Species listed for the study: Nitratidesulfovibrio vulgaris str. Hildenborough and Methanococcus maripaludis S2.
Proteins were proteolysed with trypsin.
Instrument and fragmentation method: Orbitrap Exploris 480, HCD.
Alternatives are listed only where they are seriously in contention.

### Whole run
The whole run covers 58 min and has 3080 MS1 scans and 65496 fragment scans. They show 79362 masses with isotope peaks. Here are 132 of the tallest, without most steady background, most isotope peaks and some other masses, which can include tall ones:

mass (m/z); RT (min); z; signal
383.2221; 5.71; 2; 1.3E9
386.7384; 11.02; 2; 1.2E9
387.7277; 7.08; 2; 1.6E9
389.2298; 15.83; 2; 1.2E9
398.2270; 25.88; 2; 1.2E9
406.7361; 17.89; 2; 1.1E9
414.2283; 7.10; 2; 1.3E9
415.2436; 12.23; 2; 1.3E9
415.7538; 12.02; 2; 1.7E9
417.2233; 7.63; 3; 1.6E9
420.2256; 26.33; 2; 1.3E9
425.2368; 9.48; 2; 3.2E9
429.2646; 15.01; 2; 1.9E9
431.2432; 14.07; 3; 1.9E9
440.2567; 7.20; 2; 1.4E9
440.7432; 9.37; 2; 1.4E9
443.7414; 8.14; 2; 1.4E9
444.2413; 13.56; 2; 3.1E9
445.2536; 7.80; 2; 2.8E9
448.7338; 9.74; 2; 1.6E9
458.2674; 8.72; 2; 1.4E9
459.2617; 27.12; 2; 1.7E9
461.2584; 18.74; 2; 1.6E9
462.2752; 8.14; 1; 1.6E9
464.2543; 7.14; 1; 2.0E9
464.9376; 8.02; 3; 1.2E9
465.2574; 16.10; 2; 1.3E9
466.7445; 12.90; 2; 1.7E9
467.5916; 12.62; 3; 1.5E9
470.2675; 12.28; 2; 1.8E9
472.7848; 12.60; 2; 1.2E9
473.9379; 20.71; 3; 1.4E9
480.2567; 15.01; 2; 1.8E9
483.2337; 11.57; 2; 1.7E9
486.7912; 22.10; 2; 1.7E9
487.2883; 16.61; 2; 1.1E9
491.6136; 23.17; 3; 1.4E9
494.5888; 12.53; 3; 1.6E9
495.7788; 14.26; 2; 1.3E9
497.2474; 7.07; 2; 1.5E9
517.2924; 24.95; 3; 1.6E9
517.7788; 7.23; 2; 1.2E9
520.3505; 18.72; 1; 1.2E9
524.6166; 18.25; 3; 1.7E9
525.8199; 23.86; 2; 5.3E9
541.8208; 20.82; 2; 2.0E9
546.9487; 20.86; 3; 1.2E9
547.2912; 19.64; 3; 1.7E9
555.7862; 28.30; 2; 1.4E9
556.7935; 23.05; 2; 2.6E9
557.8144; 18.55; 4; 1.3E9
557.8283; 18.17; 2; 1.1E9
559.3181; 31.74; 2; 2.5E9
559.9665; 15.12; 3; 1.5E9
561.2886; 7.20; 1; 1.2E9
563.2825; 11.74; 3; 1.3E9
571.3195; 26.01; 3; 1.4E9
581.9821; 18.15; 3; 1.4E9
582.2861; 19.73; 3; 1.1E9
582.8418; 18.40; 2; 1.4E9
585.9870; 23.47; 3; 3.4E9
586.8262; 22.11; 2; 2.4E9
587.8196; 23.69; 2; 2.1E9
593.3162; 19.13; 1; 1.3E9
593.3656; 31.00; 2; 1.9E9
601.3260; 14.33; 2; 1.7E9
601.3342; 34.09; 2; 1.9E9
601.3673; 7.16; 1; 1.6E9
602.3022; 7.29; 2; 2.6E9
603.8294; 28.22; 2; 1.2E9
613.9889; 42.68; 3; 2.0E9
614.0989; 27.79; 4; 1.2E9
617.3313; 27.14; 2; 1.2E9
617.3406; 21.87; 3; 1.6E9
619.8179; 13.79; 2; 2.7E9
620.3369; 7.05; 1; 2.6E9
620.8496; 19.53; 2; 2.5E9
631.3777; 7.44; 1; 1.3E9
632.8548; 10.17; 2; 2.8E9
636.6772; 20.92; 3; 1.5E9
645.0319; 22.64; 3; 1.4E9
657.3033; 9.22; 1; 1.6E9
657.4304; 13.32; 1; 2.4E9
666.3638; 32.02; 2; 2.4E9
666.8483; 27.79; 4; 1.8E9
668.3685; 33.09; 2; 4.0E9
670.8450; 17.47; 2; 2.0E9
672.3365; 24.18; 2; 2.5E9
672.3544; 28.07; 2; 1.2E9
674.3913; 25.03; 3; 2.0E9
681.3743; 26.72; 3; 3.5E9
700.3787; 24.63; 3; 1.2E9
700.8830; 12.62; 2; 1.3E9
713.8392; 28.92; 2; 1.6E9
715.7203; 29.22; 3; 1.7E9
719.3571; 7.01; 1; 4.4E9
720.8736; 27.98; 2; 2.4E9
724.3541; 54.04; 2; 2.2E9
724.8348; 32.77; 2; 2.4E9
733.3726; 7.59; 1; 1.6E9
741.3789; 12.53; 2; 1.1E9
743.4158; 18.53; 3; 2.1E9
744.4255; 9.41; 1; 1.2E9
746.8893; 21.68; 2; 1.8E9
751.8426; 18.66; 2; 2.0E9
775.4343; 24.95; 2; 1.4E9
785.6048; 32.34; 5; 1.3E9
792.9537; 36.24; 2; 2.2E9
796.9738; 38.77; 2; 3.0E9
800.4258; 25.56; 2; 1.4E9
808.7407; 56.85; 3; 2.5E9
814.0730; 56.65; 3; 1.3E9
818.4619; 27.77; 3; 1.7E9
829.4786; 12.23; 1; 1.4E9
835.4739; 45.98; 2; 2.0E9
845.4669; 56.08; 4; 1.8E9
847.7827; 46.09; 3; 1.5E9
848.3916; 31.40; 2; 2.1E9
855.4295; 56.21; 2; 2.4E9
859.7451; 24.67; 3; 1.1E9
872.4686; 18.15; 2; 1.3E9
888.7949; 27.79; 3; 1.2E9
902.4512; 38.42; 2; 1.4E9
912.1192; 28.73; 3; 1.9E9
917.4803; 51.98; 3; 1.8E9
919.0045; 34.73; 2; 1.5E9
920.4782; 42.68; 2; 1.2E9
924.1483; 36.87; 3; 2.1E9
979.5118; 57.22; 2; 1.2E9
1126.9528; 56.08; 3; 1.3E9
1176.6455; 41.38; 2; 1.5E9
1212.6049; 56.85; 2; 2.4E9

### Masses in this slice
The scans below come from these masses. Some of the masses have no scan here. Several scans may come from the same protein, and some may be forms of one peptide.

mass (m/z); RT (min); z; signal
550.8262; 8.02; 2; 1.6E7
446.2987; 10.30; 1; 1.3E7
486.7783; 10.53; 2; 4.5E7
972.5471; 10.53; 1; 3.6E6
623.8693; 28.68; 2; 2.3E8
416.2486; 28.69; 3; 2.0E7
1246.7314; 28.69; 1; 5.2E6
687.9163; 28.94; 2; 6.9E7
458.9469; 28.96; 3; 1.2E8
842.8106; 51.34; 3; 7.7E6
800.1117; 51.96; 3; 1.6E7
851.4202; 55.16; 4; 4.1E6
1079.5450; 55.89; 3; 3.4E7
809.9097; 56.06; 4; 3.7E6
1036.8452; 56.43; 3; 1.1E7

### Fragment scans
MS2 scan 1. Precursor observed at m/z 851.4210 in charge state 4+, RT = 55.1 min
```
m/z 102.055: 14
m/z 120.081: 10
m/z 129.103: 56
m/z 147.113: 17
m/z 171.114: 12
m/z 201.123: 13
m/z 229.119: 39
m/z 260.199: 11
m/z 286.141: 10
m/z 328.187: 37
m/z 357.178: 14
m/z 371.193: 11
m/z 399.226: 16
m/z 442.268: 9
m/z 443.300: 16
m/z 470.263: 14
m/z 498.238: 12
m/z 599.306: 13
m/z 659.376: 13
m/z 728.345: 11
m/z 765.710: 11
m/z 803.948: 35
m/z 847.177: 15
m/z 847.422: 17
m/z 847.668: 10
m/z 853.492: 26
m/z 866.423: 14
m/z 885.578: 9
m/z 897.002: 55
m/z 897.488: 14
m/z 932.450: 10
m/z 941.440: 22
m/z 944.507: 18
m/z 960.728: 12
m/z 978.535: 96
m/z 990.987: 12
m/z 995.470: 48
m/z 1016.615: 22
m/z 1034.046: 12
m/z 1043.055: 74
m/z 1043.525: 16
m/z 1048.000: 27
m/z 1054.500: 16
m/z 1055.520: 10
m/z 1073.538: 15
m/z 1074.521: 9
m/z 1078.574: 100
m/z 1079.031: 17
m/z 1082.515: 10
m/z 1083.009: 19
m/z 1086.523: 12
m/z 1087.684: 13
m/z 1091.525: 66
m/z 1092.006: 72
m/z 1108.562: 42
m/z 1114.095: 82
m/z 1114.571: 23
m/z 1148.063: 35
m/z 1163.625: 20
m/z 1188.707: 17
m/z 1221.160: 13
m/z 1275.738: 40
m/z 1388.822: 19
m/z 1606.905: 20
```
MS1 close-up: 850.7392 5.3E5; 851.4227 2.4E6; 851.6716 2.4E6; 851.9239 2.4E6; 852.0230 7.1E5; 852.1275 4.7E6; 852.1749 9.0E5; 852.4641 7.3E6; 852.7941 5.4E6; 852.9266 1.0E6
Peptide candidates:
1) KLSFSSSEEIISNVENVLESVEGEVSEPAKK, carrying a calcium ion in place of two protons (+37.947 Da) at an undetermined site | 0.40
2) other | 0.60
Annotated peaks:
147.11,y1
443.30,y4
659.38,y6
944.51,y9
1073.54,y10
941.44,y17++
990.99,y18++
1048.00,y19++
1091.53,y20++
1148.06,y21++
765.71,y21+++
1054.50,y29+++
866.42,b8
995.47,b9
498.24,b9++
1108.56,b10
129.10,y1-H2O
932.45,y17-H2O++
1082.52,y20-H2O++
1083.01,y20-NH3++
847.18,parent-NH3++++
286.14,VEG internal
102.06,E immonium
120.08,F immonium
847.42,parent-NH3++++ 13C
847.67,parent-NH3++++ 13C2

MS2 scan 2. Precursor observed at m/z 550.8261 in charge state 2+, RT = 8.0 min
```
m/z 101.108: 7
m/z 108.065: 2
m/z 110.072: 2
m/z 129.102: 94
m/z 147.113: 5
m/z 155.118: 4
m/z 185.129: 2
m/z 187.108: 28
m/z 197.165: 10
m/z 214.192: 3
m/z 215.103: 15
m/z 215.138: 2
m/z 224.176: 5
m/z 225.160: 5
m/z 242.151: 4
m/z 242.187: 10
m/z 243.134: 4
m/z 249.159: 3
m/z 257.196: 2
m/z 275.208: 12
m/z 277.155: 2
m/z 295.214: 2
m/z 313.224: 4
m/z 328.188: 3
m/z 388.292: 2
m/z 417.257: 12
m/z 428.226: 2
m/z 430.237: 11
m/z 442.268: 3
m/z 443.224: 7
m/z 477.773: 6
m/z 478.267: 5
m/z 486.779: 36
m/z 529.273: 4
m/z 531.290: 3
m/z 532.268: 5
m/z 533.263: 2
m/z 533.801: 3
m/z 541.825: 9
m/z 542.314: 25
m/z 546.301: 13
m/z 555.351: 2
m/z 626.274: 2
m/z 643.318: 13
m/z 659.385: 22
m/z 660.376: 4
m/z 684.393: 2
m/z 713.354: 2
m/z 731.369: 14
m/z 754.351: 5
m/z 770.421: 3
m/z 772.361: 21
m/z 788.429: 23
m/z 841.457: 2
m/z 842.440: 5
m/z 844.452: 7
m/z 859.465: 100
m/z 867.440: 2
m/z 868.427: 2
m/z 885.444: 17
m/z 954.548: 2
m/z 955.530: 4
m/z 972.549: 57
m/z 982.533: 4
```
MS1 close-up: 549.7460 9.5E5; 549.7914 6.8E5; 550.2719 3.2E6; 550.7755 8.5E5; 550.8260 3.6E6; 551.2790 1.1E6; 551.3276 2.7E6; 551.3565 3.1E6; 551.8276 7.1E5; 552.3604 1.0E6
Peptide candidates:
1) KLAELENRK | 0.99
Annotated peaks:
147.11,y1
417.26,y3
546.30,y4
659.39,y5
788.43,y6
859.47,y7
430.24,y7++
972.55,y8
486.78,y8++
242.19,b2
313.22,b3
442.27,b4
555.35,b5
684.39,b6
954.55,b8
477.77,b8++
129.10,y1-H2O
529.27,y4-NH3
770.42,y6-H2O
841.46,y7-H2O
842.44,y7-NH3
955.53,y8-NH3
478.27,y8-NH3++
224.18,b2-H2O
225.16,b2-NH3
295.21,b3-H2O
101.11,a1
214.19,a2
541.83,parent-H2O++
542.31,parent-NH3++
185.13,LA internal
215.14,EL-CO internal
243.13,EL internal
Probable co-eluting peptide: DVIENTSGHK [z=2] - b2 215.10, b3 328.19, y4 428.23, y6 643.32, y7 772.36, y8 885.44

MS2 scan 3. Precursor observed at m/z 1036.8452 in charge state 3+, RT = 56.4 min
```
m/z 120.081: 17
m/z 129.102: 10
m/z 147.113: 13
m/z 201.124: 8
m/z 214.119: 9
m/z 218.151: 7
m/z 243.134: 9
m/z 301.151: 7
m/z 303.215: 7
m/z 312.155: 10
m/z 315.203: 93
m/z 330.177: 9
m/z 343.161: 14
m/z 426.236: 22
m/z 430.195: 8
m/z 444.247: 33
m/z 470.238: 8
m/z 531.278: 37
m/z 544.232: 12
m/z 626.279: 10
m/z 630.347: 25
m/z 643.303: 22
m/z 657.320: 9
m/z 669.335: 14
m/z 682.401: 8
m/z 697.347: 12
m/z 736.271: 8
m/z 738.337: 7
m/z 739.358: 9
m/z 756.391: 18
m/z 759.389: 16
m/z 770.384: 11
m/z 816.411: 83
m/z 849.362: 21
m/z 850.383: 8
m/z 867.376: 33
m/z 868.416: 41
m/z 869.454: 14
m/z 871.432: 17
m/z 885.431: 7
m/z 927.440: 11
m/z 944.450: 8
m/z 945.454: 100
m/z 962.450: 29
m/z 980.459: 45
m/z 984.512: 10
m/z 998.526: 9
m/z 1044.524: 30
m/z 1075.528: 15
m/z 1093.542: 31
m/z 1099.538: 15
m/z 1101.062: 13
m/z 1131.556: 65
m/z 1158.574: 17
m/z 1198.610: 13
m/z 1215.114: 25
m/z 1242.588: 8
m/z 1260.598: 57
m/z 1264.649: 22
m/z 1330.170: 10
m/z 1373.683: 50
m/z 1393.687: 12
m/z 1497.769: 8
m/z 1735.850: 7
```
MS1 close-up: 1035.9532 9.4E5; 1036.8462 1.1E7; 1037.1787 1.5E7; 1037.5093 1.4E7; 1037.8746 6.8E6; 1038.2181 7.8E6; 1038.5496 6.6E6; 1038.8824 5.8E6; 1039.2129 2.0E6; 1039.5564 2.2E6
Peptide candidates:
1) LSFSSSEEIISNVENVLESVEGEVSEPAK | 0.99
Annotated peaks:
147.11,y1
218.15,y2
315.20,y3
444.25,y4
531.28,y5
630.35,y6
759.39,y7
816.41,y8
945.45,y9
1044.52,y10
1131.56,y11
1260.60,y12
1373.68,y13
201.12,b2
738.34,b7
867.38,b8
980.46,b9
1093.54,b10
1393.69,b13
1735.85,b16
129.10,y1-H2O
426.24,y4-H2O
927.44,y9-H2O
1242.59,y12-H2O
849.36,b8-H2O
962.45,b9-H2O
1075.53,b10-H2O
214.12,NV internal
243.13,EI internal
301.15,SNV internal
343.16,NVE internal
430.20,SNVE internal
120.08,F immonium

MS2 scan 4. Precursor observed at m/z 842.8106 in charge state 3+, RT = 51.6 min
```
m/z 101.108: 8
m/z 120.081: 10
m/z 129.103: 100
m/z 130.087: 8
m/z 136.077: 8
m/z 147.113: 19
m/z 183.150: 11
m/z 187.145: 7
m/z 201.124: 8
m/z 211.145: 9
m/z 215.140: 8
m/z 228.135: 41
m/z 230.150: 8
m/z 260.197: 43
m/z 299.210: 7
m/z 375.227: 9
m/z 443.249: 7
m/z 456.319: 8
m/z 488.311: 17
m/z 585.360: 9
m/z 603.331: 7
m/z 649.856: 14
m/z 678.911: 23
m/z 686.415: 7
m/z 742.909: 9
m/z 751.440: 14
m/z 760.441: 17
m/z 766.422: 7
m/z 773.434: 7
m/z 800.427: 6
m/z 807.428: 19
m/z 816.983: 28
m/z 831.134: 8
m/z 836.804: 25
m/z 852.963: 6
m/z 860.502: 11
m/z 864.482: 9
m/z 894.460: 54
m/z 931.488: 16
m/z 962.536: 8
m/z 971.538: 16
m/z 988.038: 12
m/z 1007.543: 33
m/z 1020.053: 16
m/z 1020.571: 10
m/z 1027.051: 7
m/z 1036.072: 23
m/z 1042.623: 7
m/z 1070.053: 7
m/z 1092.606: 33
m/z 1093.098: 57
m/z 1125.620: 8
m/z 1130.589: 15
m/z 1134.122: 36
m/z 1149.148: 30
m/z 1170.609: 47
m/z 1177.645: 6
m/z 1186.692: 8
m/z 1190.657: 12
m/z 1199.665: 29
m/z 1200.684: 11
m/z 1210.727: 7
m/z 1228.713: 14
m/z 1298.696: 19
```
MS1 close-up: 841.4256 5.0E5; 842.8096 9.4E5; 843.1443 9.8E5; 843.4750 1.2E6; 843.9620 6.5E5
Peptide candidates:
1) KTILETLKDSVKYLSGFDLDLK | 0.99
Annotated peaks:
147.11,y1
260.20,y2
375.23,y3
488.31,y4
603.33,y5
807.43,y7
894.46,y8
1007.54,y9
1170.61,y10
1298.70,y11
649.86,y11++
742.91,y13++
800.43,y14++
864.48,y15++
971.54,y17++
1036.07,y18++
1092.61,y19++
1149.15,y20++
1199.67,y21++
230.15,b2
456.32,b4
585.36,b5
686.42,b6
1042.62,b9
1228.71,b11
678.91,b12++
760.44,b13++
816.98,b14++
860.50,b15++
962.54,b17++
1020.05,b18++
1134.12,b20++
1190.66,b21++
129.10,y1-H2O
130.09,y1-NH3
1027.05,y18-H2O++
1210.73,b11-H2O
751.44,b13-H2O++
1125.62,b20-NH3++
101.11,a1
836.80,parent-H2O+++
187.15,TI-CO internal
201.12,LS internal
215.14,TI internal
120.08,F immonium
136.08,Y immonium
1093.10,y19++ 13C

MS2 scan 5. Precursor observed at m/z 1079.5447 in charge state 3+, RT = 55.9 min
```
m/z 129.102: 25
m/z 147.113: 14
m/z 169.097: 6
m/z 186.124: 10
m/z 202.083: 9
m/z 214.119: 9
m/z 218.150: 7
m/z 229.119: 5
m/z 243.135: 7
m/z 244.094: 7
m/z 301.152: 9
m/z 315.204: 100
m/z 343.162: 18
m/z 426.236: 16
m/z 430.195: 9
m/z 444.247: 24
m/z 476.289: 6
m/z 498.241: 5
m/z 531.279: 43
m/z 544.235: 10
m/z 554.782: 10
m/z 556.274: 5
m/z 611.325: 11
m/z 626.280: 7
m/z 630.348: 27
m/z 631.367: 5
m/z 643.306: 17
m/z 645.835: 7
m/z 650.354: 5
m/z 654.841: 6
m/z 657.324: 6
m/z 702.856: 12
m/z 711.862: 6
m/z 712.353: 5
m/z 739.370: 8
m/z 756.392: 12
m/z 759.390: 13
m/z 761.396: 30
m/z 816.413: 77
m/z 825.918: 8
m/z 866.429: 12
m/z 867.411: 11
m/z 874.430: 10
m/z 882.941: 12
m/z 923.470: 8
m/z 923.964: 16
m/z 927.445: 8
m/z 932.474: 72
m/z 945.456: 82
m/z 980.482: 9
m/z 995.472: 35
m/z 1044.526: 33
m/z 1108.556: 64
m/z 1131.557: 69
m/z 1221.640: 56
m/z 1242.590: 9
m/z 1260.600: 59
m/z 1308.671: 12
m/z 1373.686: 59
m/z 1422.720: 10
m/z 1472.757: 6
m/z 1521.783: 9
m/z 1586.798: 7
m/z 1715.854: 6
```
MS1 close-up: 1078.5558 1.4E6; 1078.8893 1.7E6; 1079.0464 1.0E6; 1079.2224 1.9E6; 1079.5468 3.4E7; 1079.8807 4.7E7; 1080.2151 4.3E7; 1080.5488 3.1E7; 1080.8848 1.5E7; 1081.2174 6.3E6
Relative to scan 3, the neutral mass is about 128.10 Da heavier. Shared peaks include that scan's y6, y7, y8, y9, y10, y11, y12 and y13. Shifted by that mass: that scan's b7 to 866.43 (b8 here), b8 to 995.47 (b9 here), b9 to 1108.56 (b10 here), b10 to 1221.64 (b11 here), b13 to 1521.78 (b14 here).
Peptide candidates:
1) KLSFSSSEEIISNVENVLESVEGEVSEPAK | 0.99
Annotated peaks:
147.11,y1
218.15,y2
315.20,y3
444.25,y4
531.28,y5
630.35,y6
759.39,y7
816.41,y8
945.46,y9
1044.53,y10
1131.56,y11
1260.60,y12
1373.69,y13
1472.76,y14
1586.80,y15
1715.85,y16
476.29,b4
650.35,b6
866.43,b8
995.47,b9
498.24,b9++
1108.56,b10
554.78,b10++
1221.64,b11
611.33,b11++
1308.67,b12
654.84,b12++
1422.72,b13
711.86,b13++
1521.78,b14
761.40,b14++
825.92,b15++
882.94,b16++
932.47,b17++
129.10,y1-H2O
426.24,y4-H2O
927.45,y9-H2O
1242.59,y12-H2O
645.84,b12-H2O++
702.86,b13-H2O++
874.43,b16-NH3++
923.47,b17-H2O++
923.96,b17-NH3++
169.10,PA internal
186.12,NV-CO internal
202.08,SN internal
214.12,NV internal
229.12,VE internal
243.14,EI internal
244.09,EN internal
301.15,SNV internal
343.16,NVE internal
430.20,SNVE internal

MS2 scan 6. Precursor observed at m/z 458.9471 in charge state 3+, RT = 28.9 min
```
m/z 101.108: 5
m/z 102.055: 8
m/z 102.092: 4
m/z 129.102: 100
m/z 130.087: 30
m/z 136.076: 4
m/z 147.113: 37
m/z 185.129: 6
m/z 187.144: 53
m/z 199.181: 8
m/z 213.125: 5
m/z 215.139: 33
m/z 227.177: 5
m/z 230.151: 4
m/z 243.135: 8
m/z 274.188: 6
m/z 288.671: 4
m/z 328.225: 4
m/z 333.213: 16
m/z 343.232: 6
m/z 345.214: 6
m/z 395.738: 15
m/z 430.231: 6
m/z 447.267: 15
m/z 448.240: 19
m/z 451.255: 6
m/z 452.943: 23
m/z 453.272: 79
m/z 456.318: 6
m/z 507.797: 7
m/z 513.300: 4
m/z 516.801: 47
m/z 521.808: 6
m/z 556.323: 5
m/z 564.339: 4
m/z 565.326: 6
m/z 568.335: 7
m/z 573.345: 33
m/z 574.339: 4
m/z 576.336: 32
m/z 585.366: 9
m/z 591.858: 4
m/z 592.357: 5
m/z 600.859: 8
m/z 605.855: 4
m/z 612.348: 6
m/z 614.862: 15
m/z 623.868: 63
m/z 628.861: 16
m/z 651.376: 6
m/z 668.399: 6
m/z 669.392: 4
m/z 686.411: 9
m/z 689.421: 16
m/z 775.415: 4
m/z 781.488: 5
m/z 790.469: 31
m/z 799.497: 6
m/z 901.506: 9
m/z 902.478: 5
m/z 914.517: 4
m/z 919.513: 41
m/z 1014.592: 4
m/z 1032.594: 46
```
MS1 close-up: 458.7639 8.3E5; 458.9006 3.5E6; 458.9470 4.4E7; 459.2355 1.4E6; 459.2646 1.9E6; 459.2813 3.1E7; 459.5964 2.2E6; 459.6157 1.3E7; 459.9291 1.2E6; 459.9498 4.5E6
Against scan 4, this peptide measures about 1151.59 Da lighter. Shared peaks include scan 4's b2, b4, b5, b6 and y1. Moved by the same mass, divided by the ion's charge: scan 4's b21++ to 614.86 (b11++ here), y17++ to 395.74 (y7++ here), y19++ to 516.80 (y9++ here), y20++ to 573.35 (y10++ here), y21++ to 623.87 (y11++ here).
Peptide candidates:
1) KTILETLKDSVK | 0.99
Annotated peaks:
147.11,y1
333.21,y3
448.24,y4
576.34,y5
288.67,y5++
689.42,y6
345.21,y6++
790.47,y7
395.74,y7++
919.51,y8
1032.59,y9
516.80,y9++
573.35,y10++
623.87,y11++
230.15,b2
343.23,b3
456.32,b4
585.37,b5
686.41,b6
799.50,b7
521.81,b9++
565.33,b10++
614.86,b11++
129.10,y1-H2O
130.09,y1-NH3
430.23,y4-H2O
901.51,y8-H2O
902.48,y8-NH3
451.26,y8-H2O++
1014.59,y9-H2O
507.80,y9-H2O++
564.34,y10-H2O++
213.13,b2-NH3
568.34,b5-NH3
668.40,b6-H2O
781.49,b7-H2O
513.30,b9-NH3++
556.32,b10-H2O++
605.86,b11-H2O++
101.11,a1
452.94,parent-H2O+++
453.27,parent-NH3+++
187.14,TI-CO internal
199.18,IL-CO internal
215.14,TI internal
227.18,IL internal
243.14,LE internal
328.23,TIL internal
102.06,E immonium

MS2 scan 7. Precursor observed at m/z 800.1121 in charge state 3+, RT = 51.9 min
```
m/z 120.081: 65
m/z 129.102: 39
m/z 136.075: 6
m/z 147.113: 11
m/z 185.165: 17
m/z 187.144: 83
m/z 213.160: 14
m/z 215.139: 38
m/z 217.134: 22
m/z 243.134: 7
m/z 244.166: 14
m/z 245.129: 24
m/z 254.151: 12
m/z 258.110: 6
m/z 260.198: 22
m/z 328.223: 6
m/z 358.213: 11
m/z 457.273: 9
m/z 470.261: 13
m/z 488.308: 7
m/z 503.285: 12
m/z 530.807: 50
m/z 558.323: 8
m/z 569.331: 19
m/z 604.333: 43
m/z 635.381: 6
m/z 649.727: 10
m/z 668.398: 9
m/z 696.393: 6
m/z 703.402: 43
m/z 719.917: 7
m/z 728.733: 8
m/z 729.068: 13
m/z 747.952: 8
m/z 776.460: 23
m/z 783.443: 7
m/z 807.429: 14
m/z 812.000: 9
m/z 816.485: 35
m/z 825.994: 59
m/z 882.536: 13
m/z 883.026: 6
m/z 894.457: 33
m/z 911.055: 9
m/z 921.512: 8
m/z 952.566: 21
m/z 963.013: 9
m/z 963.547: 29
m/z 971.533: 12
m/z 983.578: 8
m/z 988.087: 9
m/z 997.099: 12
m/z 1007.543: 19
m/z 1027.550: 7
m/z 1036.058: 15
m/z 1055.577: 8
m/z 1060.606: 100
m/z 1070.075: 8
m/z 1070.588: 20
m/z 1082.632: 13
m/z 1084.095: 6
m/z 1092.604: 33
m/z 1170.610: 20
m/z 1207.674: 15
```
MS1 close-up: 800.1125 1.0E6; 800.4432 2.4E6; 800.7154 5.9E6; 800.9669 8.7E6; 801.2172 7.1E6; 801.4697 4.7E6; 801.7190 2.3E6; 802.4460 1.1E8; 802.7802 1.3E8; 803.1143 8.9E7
Against scan 4, the neutral mass is about 128.10 Da lighter. Recurring here: scan 4's y4, y7, y8, y9, y10, y17++, y18++ and y19++. Moved by the same mass, divided by the ion's charge: scan 4's b4 to 328.22 (b3 here), b5 to 457.27 (b4 here), b6 to 558.32 (b5 here), b13++ to 696.39 (b12++ here), b20++ to 1070.08 (b19++ here).
Peptide candidates:
1) TILETLKDSVKYLSGFDLDLK | 0.99
Annotated peaks:
147.11,y1
260.20,y2
488.31,y4
807.43,y7
894.46,y8
1007.54,y9
1170.61,y10
971.53,y17++
1036.06,y18++
1092.60,y19++
728.73,y19+++
215.14,b2
328.22,b3
457.27,b4
558.32,b5
696.39,b12++
1070.08,b19++
129.10,y1-H2O
963.01,y17-NH3++
1027.55,y18-NH3++
1084.10,y19-NH3++
187.14,a2
120.08,F immonium
136.08,Y immonium
729.07,y19+++ 13C
Probable co-eluting peptide: LVEQVVDKGSKVVIGVLGTAFPFIVTGTTPK [z=4] - b2 213.16, y2 244.17, b4 470.26, y5 503.29, b5 569.33, y6 604.33, b6 668.40, y7 703.40, y8 816.49, y9 963.55, b10 1055.58, y10 1060.61, y11 1207.67

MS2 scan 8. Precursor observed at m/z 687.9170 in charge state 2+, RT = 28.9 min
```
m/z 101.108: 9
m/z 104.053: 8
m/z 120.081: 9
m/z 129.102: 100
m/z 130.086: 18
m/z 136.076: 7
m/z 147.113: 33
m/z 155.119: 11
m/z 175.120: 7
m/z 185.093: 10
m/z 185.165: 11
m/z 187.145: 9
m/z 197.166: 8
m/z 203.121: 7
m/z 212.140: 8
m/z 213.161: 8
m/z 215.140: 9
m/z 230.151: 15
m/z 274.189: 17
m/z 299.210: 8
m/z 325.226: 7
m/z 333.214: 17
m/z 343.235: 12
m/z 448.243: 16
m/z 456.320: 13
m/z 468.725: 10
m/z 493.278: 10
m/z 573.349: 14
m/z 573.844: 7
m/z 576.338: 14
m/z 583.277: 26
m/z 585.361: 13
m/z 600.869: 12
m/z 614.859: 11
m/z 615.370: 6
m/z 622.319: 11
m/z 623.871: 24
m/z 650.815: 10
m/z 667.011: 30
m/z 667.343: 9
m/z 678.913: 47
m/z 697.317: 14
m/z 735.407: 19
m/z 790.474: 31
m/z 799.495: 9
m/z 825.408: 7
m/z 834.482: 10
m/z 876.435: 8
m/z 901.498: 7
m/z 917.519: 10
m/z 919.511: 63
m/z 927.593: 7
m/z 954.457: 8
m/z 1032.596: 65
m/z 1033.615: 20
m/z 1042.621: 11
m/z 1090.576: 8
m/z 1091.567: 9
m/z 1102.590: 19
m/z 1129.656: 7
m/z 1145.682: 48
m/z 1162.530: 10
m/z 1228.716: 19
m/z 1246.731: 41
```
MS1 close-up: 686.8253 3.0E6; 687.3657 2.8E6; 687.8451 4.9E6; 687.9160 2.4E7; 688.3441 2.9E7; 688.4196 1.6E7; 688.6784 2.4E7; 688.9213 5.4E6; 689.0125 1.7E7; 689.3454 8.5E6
The same neutral mass as scan 6, at another charge and at about the same time. Shared peaks include scan 6's y3, y4, y5, y7, y8, y9, y10++ and y11++.
Peptide candidates:
1) KTILETLKDSVK | 0.99
Annotated peaks:
147.11,y1
333.21,y3
448.24,y4
576.34,y5
790.47,y7
919.51,y8
1032.60,y9
1145.68,y10
573.35,y10++
1246.73,y11
623.87,y11++
230.15,b2
343.24,b3
456.32,b4
585.36,b5
799.50,b7
927.59,b8
1042.62,b9
1129.66,b10
1228.72,b11
614.86,b11++
129.10,y1-H2O
130.09,y1-NH3
901.50,y8-H2O
212.14,b2-H2O
325.23,b3-H2O
101.11,a1
678.91,parent-H2O++
187.15,TI-CO internal
215.14,TI internal
Probable co-eluting peptide: MFRFDKEQM(ox)VIEFAGAK [z=3] - y5 493.28, y6 622.32, b5 697.32, y7 735.41, b6 825.41, b7 954.46

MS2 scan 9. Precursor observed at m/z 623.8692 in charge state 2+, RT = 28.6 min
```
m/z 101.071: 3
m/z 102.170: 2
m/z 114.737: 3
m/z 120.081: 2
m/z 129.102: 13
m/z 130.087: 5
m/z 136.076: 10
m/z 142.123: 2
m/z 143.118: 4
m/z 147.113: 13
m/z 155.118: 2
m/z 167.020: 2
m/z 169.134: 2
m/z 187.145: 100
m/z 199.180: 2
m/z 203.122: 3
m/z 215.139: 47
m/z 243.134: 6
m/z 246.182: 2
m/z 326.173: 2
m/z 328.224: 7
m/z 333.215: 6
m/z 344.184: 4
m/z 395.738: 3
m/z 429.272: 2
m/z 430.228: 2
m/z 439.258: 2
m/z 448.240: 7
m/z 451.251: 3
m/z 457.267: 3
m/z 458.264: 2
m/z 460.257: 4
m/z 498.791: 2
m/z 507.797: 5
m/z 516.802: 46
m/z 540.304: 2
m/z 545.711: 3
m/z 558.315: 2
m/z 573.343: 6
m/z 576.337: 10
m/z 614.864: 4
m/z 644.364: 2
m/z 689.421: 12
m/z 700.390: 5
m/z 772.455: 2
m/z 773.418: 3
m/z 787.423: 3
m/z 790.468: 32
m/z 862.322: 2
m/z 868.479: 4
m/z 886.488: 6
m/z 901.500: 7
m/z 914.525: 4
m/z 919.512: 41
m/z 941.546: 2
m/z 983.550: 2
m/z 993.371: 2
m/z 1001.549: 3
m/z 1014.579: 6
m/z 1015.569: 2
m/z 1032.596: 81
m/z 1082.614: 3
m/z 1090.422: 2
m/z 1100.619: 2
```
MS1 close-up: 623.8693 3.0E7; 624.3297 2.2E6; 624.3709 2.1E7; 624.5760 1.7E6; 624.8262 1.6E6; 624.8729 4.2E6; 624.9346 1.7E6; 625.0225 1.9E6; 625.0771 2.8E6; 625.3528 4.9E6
Against scan 8, this peptide measures about 128.10 Da lighter. Shared peaks include scan 8's y1, y3, y4, y5, y7, y8, y9 and y10++. Moved by the same mass: scan 8's b3 to 215.14 (b2 here), b4 to 328.22 (b3 here), b5 to 457.27 (b4 here), b9 to 914.53 (b8 here), b10 to 1001.55 (b9 here).
Peptide candidates:
1) TILETLKDSVK | 0.99
Annotated peaks:
147.11,y1
246.18,y2
333.22,y3
448.24,y4
576.34,y5
689.42,y6
790.47,y7
395.74,y7++
919.51,y8
460.26,y8++
1032.60,y9
516.80,y9++
573.34,y10++
215.14,b2
328.22,b3
457.27,b4
558.32,b5
914.53,b8
1001.55,b9
1100.62,b10
129.10,y1-H2O
130.09,y1-NH3
430.23,y4-H2O
772.46,y7-H2O
901.50,y8-H2O
451.25,y8-H2O++
1014.58,y9-H2O
1015.57,y9-NH3
507.80,y9-H2O++
439.26,b4-H2O
540.30,b5-H2O
983.55,b9-H2O
1082.61,b10-H2O
187.15,a2
429.27,a4
614.86,parent-H2O++
243.13,LE internal
326.17,LET-H2O internal
344.18,LET internal
458.26,TLKD internal

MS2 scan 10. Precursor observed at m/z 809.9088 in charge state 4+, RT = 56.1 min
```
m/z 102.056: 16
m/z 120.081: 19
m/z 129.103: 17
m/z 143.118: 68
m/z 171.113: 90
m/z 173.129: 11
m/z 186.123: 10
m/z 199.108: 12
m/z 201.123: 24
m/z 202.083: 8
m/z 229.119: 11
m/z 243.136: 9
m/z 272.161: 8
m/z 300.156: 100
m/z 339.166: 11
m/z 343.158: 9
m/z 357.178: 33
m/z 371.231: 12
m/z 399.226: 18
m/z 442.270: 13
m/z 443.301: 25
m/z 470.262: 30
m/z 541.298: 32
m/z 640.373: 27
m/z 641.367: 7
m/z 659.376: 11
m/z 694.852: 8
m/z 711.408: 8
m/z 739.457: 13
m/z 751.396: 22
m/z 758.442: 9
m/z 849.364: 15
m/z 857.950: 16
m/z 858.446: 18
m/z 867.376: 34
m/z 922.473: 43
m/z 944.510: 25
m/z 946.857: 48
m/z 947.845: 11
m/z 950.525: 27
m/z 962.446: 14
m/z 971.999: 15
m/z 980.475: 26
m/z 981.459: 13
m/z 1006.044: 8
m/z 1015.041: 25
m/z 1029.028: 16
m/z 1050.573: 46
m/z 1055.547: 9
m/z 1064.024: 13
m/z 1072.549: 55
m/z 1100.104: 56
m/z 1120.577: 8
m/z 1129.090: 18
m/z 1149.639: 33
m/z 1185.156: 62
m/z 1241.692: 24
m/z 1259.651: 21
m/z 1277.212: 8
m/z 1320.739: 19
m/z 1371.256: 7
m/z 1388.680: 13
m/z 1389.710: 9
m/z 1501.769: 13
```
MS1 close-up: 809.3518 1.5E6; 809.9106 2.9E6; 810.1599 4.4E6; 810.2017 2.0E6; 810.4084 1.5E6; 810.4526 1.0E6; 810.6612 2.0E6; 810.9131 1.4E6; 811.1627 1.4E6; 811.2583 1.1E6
Compared with scan 3, the neutral mass is about 128.09 Da heavier. The peaks in common include scan 3's b2, b8 and b9. Shifted by that mass: that scan's y3 to 443.30 (y4 here), y5 to 659.38 (y6 here), y6 to 758.44 (y7 here), y8 to 944.51 (y9 here), y11 to 1259.65 (y12 here).
Peptide candidates:
1) LSFSSSEEIISNVENVLESVEGEVSEPAKK | 0.99
Annotated peaks:
443.30,y4
659.38,y6
758.44,y7
944.51,y9
1259.65,y12
1388.68,y13
694.85,y13++
1501.77,y14
751.40,y14++
857.95,y16++
922.47,y17++
972.00,y18++
1029.03,y19++
1072.55,y20++
1129.09,y21++
201.12,b2
867.38,b8
980.48,b9
129.10,y1-H2O
641.37,y6-H2O
1055.55,y10-H2O
1064.02,y20-NH3++
1120.58,y21-NH3++
849.36,b8-H2O
962.45,b9-H2O
173.13,a2
102.06,E immonium
120.08,F immonium
858.45,y16++ 13C

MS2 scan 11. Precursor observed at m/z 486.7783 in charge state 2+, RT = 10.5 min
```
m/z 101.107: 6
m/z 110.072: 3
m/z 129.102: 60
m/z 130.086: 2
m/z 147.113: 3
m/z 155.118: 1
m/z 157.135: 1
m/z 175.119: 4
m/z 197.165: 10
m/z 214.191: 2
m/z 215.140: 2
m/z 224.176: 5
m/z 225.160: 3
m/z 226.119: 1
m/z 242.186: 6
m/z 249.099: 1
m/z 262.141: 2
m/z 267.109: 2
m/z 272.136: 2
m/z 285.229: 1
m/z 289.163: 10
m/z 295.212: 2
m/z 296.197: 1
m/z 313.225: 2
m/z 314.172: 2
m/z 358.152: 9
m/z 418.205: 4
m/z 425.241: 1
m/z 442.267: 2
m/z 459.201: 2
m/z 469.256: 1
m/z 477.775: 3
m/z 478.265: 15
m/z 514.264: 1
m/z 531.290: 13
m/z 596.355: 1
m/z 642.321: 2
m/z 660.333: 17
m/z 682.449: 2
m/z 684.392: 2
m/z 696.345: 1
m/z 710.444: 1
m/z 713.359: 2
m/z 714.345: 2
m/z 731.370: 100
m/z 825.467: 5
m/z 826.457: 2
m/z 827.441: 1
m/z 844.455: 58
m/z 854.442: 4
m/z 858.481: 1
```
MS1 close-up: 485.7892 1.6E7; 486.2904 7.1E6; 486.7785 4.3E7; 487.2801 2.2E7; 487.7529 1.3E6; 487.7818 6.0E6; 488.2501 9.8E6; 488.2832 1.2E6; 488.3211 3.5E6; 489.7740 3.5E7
Compared with scan 2, this peptide measures about 128.10 Da lighter. The peaks in common include scan 2's b2, b3, b4 and b6. Moved by the same mass: scan 2's y3 to 289.16 (y2 here), y4 to 418.21 (y3 here), y5 to 531.29 (y4 here), y6 to 660.33 (y5 here), y7 to 731.37 (y6 here).
Peptide candidates:
1) KLAELENR | 0.99
Annotated peaks:
175.12,y1
289.16,y2
418.21,y3
531.29,y4
660.33,y5
731.37,y6
844.46,y7
242.19,b2
313.23,b3
442.27,b4
684.39,b6
272.14,y2-NH3
514.26,y4-NH3
642.32,y5-H2O
713.36,y6-H2O
714.35,y6-NH3
224.18,b2-H2O
225.16,b2-NH3
295.21,b3-H2O
296.20,b3-NH3
425.24,b4-NH3
101.11,a1
214.19,a2
285.23,a3
477.78,parent-H2O++
478.27,parent-NH3++
314.17,LAE internal

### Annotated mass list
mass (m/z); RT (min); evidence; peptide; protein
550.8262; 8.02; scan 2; KLAELENRK; atpI
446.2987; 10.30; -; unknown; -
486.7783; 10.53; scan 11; KLAELENR; atpI
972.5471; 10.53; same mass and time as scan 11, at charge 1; KLAELENR; atpI
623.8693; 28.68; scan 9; TILETLKDSVK; atpI
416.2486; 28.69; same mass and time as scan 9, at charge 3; TILETLKDSVK; atpI
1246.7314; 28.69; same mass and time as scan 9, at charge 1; TILETLKDSVK; atpI
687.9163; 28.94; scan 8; KTILETLKDSVK; atpI
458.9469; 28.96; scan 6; KTILETLKDSVK; atpI
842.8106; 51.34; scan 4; KTILETLKDSVKYLSGFDLDLK; atpI
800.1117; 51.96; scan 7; TILETLKDSVKYLSGFDLDLK; atpI
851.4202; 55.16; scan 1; KLSFSSSEEIISNVENVLESVEGEVSEPAKK and a calcium ion in place of two protons (+37.947 Da), position not fixed by the fragments (only a guess); atpI, if the peptide is right
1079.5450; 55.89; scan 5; KLSFSSSEEIISNVENVLESVEGEVSEPAK; atpI
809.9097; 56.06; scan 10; LSFSSSEEIISNVENVLESVEGEVSEPAKK; atpI
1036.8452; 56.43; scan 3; LSFSSSEEIISNVENVLESVEGEVSEPAK; atpI

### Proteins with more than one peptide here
- Scans 2, 3, 4, 5, 6, 7, 8, 9, 10 and 11: 9 peptides of A-type ATP synthase subunit I (atpI, Q6LYF2). These scans cover residues 99-158 of its 686 residues. Scan 1 may belong here too.